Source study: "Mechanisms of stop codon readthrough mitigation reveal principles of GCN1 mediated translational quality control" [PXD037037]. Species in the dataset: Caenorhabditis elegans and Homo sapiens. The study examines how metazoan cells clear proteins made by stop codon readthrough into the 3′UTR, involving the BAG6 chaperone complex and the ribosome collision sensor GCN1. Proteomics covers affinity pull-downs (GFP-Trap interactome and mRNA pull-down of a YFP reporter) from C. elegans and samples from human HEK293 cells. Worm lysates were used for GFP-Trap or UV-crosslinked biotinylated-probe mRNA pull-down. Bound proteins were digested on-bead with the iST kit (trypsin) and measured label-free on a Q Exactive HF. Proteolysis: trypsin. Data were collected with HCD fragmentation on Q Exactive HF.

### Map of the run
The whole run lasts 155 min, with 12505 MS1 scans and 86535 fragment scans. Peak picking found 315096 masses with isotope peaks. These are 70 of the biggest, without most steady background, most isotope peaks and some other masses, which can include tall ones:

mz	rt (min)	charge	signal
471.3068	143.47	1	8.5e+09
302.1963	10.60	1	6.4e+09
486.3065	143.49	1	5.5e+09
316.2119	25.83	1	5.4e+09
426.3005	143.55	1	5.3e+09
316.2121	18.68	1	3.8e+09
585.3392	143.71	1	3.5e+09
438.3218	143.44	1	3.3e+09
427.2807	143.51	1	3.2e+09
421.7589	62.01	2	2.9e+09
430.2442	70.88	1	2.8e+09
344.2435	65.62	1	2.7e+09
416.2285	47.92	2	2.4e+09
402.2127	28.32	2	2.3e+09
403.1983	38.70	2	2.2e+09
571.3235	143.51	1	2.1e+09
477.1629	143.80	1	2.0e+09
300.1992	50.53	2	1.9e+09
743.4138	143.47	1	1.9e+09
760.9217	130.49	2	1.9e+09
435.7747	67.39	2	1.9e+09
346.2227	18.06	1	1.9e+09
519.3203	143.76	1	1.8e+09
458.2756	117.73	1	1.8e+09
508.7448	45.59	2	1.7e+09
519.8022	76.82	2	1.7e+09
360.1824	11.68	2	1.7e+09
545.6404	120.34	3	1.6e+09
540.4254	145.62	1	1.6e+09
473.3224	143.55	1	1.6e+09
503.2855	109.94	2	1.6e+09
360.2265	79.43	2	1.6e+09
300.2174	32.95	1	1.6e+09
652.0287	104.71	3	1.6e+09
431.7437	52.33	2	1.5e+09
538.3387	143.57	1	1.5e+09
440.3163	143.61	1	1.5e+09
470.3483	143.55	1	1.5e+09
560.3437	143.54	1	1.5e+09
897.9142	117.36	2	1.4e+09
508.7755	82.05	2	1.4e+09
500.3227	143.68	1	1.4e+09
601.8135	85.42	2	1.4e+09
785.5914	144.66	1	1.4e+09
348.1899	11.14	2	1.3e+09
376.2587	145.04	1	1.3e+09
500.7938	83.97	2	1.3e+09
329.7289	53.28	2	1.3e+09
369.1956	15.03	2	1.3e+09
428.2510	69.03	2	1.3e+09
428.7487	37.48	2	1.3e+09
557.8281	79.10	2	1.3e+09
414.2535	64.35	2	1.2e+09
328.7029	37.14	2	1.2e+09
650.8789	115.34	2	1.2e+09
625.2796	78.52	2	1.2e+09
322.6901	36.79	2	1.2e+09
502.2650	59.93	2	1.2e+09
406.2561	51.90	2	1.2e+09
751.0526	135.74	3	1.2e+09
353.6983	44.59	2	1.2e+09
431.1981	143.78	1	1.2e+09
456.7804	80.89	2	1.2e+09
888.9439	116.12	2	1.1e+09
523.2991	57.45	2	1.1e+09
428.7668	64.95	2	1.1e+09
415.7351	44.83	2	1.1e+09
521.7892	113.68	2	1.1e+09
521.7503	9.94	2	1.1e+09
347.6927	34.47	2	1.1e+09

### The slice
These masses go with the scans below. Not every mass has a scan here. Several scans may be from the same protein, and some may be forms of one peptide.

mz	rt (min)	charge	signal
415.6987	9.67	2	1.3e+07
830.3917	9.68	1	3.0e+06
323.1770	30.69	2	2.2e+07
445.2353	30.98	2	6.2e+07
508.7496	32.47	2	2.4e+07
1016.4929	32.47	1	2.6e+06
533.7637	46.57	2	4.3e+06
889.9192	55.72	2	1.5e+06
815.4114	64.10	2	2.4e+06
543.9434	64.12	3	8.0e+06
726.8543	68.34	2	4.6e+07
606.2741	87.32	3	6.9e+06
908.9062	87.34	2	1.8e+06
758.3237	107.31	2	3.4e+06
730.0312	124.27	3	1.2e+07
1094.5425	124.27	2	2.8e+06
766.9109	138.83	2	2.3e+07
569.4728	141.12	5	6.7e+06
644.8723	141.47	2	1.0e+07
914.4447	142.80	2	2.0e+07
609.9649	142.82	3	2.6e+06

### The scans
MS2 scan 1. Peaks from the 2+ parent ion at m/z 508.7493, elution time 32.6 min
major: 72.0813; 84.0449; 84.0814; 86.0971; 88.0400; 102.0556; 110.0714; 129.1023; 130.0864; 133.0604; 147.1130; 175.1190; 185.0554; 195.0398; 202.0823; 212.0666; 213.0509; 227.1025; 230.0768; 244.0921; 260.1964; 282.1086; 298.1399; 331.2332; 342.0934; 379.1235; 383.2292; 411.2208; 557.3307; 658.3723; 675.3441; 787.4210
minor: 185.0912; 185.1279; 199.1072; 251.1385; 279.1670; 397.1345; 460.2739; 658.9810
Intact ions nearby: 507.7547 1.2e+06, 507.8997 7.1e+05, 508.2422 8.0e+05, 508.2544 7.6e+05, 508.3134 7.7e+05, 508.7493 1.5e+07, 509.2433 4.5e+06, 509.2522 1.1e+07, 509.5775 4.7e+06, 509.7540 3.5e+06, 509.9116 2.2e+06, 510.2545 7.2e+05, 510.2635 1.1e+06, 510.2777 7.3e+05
Peak identities: 147.1130 y1 +K, 260.1964 y2 +I, 331.2332 y3 +A, 460.2739 y4 +E, 557.3307 y5 +P, 279.1670 y5^2+, 658.3723 y6 +T, 787.4210 y7 +E, 230.0768 b2 +DN, 129.1023 y1-18, 130.0864 y1-17, 212.0666 b2-18, 213.0509 b2-17, 342.0934 b3-17, 88.0400 a1, 202.0823 a2, 185.1279 int. AI, 199.1072 int. TP, 227.1025 int. PE, 244.0921 int. NE, 298.1399 int. PEA, 411.2208 int. PEAI, 84.0449 imm E-18, 84.0814 imm K-17, 86.0971 imm L/I, 102.0556 imm E
Best match: DNETPEAIK [0.99]
From: Heat shock protein hsp-6 (hsp-6, P11141)

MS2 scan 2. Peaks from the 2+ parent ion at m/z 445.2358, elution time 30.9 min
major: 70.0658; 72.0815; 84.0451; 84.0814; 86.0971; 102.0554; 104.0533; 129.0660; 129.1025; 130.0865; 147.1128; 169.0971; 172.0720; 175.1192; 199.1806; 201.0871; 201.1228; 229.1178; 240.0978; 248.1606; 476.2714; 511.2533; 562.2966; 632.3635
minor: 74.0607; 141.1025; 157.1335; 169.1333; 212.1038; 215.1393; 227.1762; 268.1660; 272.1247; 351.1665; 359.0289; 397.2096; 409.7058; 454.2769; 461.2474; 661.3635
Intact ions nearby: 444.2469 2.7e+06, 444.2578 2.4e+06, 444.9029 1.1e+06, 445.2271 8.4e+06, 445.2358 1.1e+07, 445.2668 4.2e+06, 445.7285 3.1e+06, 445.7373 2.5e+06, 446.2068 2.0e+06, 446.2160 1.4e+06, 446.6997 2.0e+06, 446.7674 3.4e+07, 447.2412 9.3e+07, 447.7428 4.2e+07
Peak identities: 147.1128 y1 +K, 248.1606 y2 +T, 476.2714 y4 +DL, 632.3635 y6 +GV, 129.1025 y1-18, 130.0865 y1-17, 240.0978 b2-18, 102.0554 a1, 272.1247 int. GVD, 72.0815 imm V, 74.0607 imm T, 84.0451 imm E-18, 84.0814 imm K-17, 86.0971 imm L/I
Best match: EQGVDLTK [0.80]
From: Heat shock protein hsp-6 (hsp-6, P11141), if the peptide is right

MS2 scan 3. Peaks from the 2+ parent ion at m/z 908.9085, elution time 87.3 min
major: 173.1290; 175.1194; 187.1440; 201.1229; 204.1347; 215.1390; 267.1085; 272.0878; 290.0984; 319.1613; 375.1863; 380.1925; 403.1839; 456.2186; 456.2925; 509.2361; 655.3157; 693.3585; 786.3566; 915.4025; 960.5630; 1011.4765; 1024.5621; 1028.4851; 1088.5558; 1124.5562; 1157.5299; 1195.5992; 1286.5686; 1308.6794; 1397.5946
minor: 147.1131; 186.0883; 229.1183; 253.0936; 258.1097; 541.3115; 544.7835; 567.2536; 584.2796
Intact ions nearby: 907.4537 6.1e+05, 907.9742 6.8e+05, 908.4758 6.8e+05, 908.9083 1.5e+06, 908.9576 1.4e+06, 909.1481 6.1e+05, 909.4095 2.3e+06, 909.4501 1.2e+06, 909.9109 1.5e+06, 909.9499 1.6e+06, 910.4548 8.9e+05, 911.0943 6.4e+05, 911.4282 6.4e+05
Peak identities: 147.1131 y1 +K, 204.1347 y2 +G, 319.1613 y3 +D, 456.2186 y4 +H, 584.2796 y5 +Q, 655.3157 y6 +A, 786.3566 y7 +M, 915.4025 y8 +E, 1028.4851 y9 +L, 1157.5299 y10 +E, 1286.5686 y11 +E, 290.0984 b3 +SSD, 403.1839 b4 +L, 567.2536 y5-17, 1397.5946 y12-17, 272.0878 b3-18, 375.1863 a4, 201.1229 int. DL-28, 229.1183 int. DL, 253.0936 int. HD, 258.1097 int. QE
Best match: SSDLQEELEMAQHDGK [0.99]
From: Calx-beta domain-containing protein (ncx-3, G5ECW0)

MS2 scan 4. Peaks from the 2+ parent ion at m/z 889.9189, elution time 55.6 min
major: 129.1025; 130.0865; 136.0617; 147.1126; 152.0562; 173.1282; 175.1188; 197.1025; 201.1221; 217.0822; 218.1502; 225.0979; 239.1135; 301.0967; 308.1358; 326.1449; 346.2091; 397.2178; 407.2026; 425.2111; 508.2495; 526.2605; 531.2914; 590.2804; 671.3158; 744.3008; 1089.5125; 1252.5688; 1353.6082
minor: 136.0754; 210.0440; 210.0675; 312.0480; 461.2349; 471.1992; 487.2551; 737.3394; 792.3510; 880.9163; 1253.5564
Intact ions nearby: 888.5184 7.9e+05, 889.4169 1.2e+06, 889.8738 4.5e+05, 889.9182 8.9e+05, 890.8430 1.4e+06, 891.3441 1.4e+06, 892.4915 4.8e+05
Peak identities: 147.1126 y1 +K, 218.1502 y2 +A, 346.2091 y3 +Q, 461.2349 y4 +D, 590.2804 y5 +E, 792.3510 y7 +SD, 1089.5125 y10 +PSL, 1252.5688 y11 +Y, 1353.6082 y12 +T, 201.1221 b2 +SI, 425.2111 b4 +SH, 526.2605 b5 +T, 129.1025 y1-18, 130.0865 y1-17, 737.3394 y13-17^2+, 407.2026 b4-18, 508.2495 b5-18, 671.3158 b6-18, 173.1282 a2, 397.2178 a4, 880.9163 precursor-17^2+, 197.1025 int. SH-28, 225.0979 int. SH, 239.1135 int. HT, 308.1358 int. SHT-18, 326.1449 int. SHT, 136.0754 imm Y
Best match: SISHTYPSLSDEDQAK at M+1 [0.99]
From: Calx-beta domain-containing protein (ncx-3, G5ECW0)

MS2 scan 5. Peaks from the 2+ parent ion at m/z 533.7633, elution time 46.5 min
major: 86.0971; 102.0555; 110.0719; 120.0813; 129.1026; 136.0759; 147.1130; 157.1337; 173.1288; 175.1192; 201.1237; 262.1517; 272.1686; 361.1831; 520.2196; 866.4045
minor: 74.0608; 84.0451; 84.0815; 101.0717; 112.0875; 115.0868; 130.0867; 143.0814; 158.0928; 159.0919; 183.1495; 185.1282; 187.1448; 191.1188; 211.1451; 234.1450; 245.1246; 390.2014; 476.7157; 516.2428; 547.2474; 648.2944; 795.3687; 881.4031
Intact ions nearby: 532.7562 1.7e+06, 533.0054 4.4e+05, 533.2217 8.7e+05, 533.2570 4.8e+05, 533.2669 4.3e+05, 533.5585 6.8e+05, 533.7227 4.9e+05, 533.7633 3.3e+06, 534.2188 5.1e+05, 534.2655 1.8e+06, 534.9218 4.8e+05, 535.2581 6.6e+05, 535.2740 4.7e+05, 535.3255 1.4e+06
Peak identities: 175.1192 y1 +R, 361.1831 y3 +GE, 547.2474 y5 +AD, 648.2944 y6 +T, 795.3687 y7 +F, 866.4045 y8 +A, 201.1237 b2 +TV, 158.0928 y1-17, 74.0608 a1, 173.1288 a2, 84.0451 imm E-18, 102.0555 imm E, 112.0875 imm R-17, 120.0813 imm F
Best match: TVAFTADGER [0.99]
From: Heat shock protein hsp-6 (hsp-6, P11141)

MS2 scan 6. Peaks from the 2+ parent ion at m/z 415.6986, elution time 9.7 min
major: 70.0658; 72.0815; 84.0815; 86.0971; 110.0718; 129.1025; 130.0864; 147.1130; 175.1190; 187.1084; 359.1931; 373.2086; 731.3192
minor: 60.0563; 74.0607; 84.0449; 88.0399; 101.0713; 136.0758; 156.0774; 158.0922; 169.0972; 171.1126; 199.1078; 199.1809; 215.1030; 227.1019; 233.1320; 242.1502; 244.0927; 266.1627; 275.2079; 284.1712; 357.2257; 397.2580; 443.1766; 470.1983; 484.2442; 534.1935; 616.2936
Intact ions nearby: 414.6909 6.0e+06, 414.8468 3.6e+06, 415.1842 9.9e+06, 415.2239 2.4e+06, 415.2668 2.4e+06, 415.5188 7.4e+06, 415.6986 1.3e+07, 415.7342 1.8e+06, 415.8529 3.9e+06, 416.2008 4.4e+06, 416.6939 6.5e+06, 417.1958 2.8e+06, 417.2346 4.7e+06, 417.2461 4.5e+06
Peak identities: 147.1130 y1 +K, 373.2086 y3 +PE, 616.2936 y5 +DQ, 731.3192 y6 +D, 215.1030 b2 +VD, 129.1025 y1-18, 130.0864 y1-17, 484.2442 y4-17, 187.1084 a2, 199.1078 int. PE-28, 227.1019 int. PE, 244.0927 int. DQ, 70.0658 imm P, 72.0815 imm V, 84.0449 imm E-18, 84.0815 imm K-17, 88.0399 imm D, 101.0713 imm Q
Best match: VDDQPEK [0.98]
From: Calx-beta domain-containing protein (ncx-3, G5ECW0)

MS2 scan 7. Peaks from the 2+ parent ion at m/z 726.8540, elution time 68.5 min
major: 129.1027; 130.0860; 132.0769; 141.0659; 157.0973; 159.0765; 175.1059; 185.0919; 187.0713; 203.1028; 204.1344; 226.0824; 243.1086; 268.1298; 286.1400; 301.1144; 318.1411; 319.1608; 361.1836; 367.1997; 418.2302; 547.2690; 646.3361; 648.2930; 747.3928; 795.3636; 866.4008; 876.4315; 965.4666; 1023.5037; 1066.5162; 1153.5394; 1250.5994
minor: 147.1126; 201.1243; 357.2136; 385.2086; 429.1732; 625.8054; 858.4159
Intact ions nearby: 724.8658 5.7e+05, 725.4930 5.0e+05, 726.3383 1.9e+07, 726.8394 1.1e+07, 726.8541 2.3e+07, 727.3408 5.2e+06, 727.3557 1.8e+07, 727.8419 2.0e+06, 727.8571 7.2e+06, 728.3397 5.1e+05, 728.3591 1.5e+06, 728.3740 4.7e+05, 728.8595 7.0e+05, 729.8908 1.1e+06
Compared with scan 5, this peptide measures about 386.18 Da heavier. The peaks in common include that scan's y3, y6, y7 and y8.
Peak identities: 361.1836 y3 +GER, 648.2930 y6 +TAD, 795.3636 y7 +F, 866.4008 y8 +A, 965.4666 y9 +V, 1066.5162 y10 +T, 1153.5394 y11 +S, 1250.5994 y12 +P, 625.8054 y12^2+, 203.1028 b2 +TT, 185.0919 b2-18, 175.1059 a2, 268.1298 int. TPS-18, 286.1400 int. TPS, 385.2086 int. PSTV
Best match: TTPSTVAFTADGER [0.99]
From: Heat shock protein hsp-6 (hsp-6, P11141)
Likely also present: GENQFETVEVDGK [z=2] - 147.1126 y1, 187.0713 b2, 204.1344 y2, 301.1144 b3, 319.1608 y3, 418.2302 y4, 429.1732 b4, 547.2690 y5, 646.3361 y6, 747.3928 y7, 876.4315 y8, 1023.5037 y9

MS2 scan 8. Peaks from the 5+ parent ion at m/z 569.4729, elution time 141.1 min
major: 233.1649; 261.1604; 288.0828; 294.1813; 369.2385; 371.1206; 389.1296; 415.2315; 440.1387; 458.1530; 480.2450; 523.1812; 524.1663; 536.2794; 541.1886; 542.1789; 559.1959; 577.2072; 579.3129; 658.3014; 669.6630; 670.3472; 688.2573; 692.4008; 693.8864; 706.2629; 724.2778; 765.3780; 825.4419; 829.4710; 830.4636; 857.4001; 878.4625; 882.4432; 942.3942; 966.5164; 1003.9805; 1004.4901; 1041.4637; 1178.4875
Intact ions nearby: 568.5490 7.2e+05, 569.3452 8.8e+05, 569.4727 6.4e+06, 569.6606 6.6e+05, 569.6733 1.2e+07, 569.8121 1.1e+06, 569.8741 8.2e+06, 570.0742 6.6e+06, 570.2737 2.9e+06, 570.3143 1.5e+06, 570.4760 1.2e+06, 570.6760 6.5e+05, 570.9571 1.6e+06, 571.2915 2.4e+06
Peak identities: 294.1813 y2 +FK, 480.2450 y4 +GE, 579.3129 y5 +V, 692.4008 y6 +L, 415.2315 y7^2+ +H, 966.5164 y8 +H, 693.8864 y12^2+, 882.4432 y15^2+ +DFD, 1003.9805 y18^2+ +GGE, 669.6630 y18^3+, 577.2072 b6, 724.2778 b7 +F, 458.1530 b5-18, 559.1959 b6-18, 706.2629 b7-18, 233.1649 int. FL-28, 261.1604 int. FL, 288.0828 int. N(deam)GD, 389.1296 int. TN(deam)GD, 1004.4901 y18^2+ iso1
Best match: STN(deam)GDTFLGGEDFDHALVHHLVGEFK [0.80]
From: Heat shock protein hsp-6 (hsp-6, P11141), if the peptide is right

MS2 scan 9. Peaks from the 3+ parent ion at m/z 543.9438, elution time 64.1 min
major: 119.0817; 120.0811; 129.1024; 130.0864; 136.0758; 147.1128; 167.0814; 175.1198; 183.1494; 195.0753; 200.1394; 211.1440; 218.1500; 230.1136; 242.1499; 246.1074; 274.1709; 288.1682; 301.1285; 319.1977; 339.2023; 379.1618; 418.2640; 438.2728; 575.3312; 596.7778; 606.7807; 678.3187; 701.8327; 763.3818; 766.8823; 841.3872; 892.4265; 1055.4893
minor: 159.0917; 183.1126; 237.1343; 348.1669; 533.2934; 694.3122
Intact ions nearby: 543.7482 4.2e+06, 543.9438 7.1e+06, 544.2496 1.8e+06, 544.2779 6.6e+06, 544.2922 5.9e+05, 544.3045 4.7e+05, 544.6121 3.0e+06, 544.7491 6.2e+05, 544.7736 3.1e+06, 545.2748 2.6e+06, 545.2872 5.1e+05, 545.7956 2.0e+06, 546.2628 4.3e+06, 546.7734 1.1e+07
Peak identities: 147.1128 y1 +K, 218.1500 y2 +A, 319.1977 y3 +T, 418.2640 y4 +V, 533.2934 y5 +D, 763.3818 y7 +TE, 892.4265 y8 +E, 1055.4893 y9 +Y, 596.7778 y10^2+ +H, 766.8823 y13^2+ +LQV, 211.1440 b2 +PL, 339.2023 b3 +Q, 438.2728 b4 +V, 575.3312 b5 +H, 288.1682 b5^2+, 606.7807 b10^2+, 129.1024 y1-18, 130.0864 y1-17, 200.1394 y2-18, 701.8327 y12-17^2+, 183.1494 a2, 237.1343 int. VH, 242.1499 int. LQ, 301.1285 int. HY, 136.0758 imm Y
Best match: PLQVHYETEDVTAK [0.99]
From: Calx-beta domain-containing protein (ncx-3, G5ECW0)

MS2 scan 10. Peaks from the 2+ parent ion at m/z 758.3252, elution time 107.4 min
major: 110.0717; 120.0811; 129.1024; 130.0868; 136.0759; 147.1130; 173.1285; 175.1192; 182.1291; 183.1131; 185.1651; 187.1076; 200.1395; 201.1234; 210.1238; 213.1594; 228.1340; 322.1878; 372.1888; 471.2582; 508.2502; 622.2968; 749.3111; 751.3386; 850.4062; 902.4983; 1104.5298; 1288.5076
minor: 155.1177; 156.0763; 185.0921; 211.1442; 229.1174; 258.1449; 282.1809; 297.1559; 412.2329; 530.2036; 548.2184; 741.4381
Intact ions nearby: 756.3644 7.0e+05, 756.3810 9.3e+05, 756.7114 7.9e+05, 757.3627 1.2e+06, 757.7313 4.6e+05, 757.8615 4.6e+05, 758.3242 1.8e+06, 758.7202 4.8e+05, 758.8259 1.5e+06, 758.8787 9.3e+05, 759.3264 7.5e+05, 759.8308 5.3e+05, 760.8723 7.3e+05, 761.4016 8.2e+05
Peak identities: no ion series assigned
Best match: unknown

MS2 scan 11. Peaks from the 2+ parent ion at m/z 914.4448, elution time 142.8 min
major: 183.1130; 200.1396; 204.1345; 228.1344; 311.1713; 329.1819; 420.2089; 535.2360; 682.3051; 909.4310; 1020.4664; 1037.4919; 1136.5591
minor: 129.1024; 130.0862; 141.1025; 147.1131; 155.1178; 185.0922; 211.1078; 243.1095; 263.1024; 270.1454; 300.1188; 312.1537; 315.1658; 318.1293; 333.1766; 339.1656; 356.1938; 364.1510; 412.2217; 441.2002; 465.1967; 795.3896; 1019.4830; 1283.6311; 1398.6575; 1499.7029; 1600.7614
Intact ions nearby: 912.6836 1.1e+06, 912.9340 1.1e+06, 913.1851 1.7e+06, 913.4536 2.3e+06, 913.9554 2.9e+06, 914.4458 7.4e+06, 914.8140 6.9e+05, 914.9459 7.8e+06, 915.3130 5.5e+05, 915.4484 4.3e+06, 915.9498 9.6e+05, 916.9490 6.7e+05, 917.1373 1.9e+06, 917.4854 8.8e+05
Peak identities: 147.1131 y1 +K, 204.1345 y2 +G, 333.1766 y3 +E, 420.2089 y4 +S, 535.2360 y5 +D, 682.3051 y6 +F, 795.3896 y7 +L, 909.4310 y8 +N, 1037.4919 y9 +Q, 1136.5591 y10 +V, 1283.6311 y11 +F, 1398.6575 y12 +D, 1499.7029 y13 +T, 1600.7614 y14 +T, 228.1344 b2 +NL, 329.1819 b3 +T, 129.1024 y1-18, 130.0862 y1-17, 315.1658 y3-18, 1019.4830 y9-18, 1020.4664 y9-17, 211.1078 b2-17, 311.1713 b3-18, 312.1537 b3-17, 412.2217 b4-18, 200.1396 a2, 243.1095 int. QN, 263.1024 int. DF, 300.1188 int. TTD-18, 318.1293 int. TTD, 356.1938 int. QNL, 364.1510 int. TDF, 465.1967 int. TTDF
Best match: NLTTDFVQNLFDSEGK [0.99]
From: ATP-dependent 6-phosphofructokinase 1 (pfk-1.1, Q9TZL8)

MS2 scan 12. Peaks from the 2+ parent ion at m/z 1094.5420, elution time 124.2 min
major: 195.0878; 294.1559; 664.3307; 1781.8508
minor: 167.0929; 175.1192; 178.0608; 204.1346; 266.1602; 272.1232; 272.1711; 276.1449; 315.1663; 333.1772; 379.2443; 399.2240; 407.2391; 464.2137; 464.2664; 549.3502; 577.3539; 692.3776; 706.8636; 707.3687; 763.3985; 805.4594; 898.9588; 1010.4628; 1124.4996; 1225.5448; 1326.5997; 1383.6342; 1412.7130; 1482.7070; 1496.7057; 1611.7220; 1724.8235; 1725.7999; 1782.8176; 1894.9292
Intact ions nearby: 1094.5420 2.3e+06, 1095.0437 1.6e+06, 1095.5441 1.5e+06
Peak identities: 204.1346 y2 +GK, 333.1772 y3 +E, 464.2137 y4 +M, 664.3307 y6 +SI, 763.3985 y7 +V, 1010.4628 y9 +SC(cam), 1124.4996 y10 +N, 1225.5448 y11 +T, 1326.5997 y12 +T, 1383.6342 y13 +G, 1496.7057 y14 +L, 1611.7220 y15 +D, 1724.8235 y16 +I, 1781.8508 y17 +G, 1894.9292 y18 +I, 195.0878 b2 +GH, 294.1559 b3 +V, 407.2391 b4 +I, 464.2664 b5 +G, 577.3539 b6 +I, 692.3776 b7 +D, 805.4594 b8 +L, 315.1663 y3-18, 276.1449 b3-18, 167.0929 a2, 266.1602 a3, 379.2443 a4, 549.3502 a6, 399.2240 int. IGID
Best match: GHVIGIDLGTTNSC(cam)VSIMEGK [0.99]
From: Heat shock protein hsp-6 (hsp-6, P11141)

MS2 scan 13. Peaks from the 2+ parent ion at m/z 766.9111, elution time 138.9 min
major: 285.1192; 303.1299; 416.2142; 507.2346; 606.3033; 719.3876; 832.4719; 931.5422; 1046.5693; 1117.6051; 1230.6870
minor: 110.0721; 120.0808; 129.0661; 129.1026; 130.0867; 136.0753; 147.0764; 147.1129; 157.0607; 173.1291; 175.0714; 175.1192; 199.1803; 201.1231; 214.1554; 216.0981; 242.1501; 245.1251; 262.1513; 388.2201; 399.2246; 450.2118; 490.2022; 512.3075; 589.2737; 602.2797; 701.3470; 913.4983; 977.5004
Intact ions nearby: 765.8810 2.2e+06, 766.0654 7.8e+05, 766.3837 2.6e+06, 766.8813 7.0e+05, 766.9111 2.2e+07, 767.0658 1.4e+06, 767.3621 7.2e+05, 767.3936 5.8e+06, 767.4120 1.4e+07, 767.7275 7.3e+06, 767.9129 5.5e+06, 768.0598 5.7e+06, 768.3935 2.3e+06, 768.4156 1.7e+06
Peak identities: 175.1192 y1 +R, 262.1513 y2 +S, 450.2118 y4 +GM, 507.2346 y5 +G, 606.3033 y6 +V, 719.3876 y7 +L, 832.4719 y8 +L, 931.5422 y9 +V, 1046.5693 y10 +D, 1117.6051 y11 +A, 1230.6870 y12 +I, 175.0714 b2 +SS, 303.1299 b3 +Q, 416.2142 b4 +I, 602.2797 b6 +AD, 701.3470 b7 +V, 245.1251 y2-17, 589.2737 y6-17, 157.0607 b2-18, 285.1192 b3-18, 147.0764 a2, 388.2201 a4, 214.1554 int. QI-28, 216.0981 int. SQ, 242.1501 int. QI, 399.2246 int. IADV
Best match: SSQIADVLLVGGMSR [0.99]
From: Heat shock protein hsp-6 (hsp-6, P11141)

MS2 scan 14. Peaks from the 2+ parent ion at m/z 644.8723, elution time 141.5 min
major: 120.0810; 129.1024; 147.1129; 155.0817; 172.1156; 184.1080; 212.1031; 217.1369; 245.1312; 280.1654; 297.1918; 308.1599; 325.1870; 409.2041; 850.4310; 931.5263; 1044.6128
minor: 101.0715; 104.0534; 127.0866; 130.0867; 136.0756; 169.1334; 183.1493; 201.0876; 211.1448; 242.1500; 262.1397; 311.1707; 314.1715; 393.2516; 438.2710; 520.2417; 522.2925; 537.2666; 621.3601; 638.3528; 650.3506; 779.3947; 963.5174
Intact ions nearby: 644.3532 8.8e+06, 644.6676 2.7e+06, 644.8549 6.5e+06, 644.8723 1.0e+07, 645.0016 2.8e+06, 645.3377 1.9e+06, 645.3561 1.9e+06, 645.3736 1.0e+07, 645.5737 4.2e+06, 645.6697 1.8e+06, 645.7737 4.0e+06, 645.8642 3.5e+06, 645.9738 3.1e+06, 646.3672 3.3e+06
Peak identities: 147.1129 y1 +K, 393.2516 y3 +FV, 522.2925 y4 +E, 621.3601 y5 +V, 931.5263 y9, 1044.6128 y10 +L, 245.1312 b2 +MI, 129.1024 y1-18, 130.0867 y1-17, 217.1369 a2, 212.1031 int. GGP, 311.1707 int. GGPV, 325.1870 int. LGGP, 104.0534 imm M, 120.0810 imm F
Best match: MILGGPVVEFVK [0.99]
From: Calx-beta domain-containing protein (ncx-3, G5ECW0)

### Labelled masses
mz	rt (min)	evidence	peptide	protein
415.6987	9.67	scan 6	VDDQPEK	ncx-3
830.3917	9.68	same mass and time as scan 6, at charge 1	VDDQPEK	ncx-3
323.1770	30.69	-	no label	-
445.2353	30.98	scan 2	EQGVDLTK (uncertain)	hsp-6, if the peptide is right
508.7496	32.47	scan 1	DNETPEAIK	hsp-6
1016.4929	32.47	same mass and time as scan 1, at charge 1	DNETPEAIK	hsp-6
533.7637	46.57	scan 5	TVAFTADGER	hsp-6
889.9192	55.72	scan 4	SISHTYPSLSDEDQAK at M+1	ncx-3
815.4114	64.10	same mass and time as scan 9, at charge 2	PLQVHYETEDVTAK	ncx-3
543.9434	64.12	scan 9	PLQVHYETEDVTAK	ncx-3
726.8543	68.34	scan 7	TTPSTVAFTADGER	hsp-6
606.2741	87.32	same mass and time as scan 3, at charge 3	SSDLQEELEMAQHDGK	ncx-3
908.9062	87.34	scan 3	SSDLQEELEMAQHDGK	ncx-3
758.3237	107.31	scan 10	no label	-
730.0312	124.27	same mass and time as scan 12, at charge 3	GHVIGIDLGTTNSC(cam)VSIMEGK	hsp-6
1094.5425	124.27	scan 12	GHVIGIDLGTTNSC(cam)VSIMEGK	hsp-6
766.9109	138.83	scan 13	SSQIADVLLVGGMSR	hsp-6
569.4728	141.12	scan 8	STN(deam)GDTFLGGEDFDHALVHHLVGEFK (uncertain)	hsp-6, if the peptide is right
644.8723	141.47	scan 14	MILGGPVVEFVK	ncx-3
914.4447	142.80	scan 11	NLTTDFVQNLFDSEGK	pfk-1.1
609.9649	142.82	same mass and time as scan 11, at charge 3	NLTTDFVQNLFDSEGK	pfk-1.1

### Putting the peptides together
- Scans 1, 5, 7, 12 and 13: 5 peptides of Heat shock protein hsp-6 (hsp-6, P11141). These scans cover residues 31-51, 64-77, 356-370 and 605-613 of its 657 residues. Scans 2 and 8 may belong here too.
- Scans 3, 4, 6, 9 and 14: 5 peptides of Calx-beta domain-containing protein (ncx-3, G5ECW0). These scans cover residues 219-241, 279-294, 464-475 and 501-514 of its 830 residues.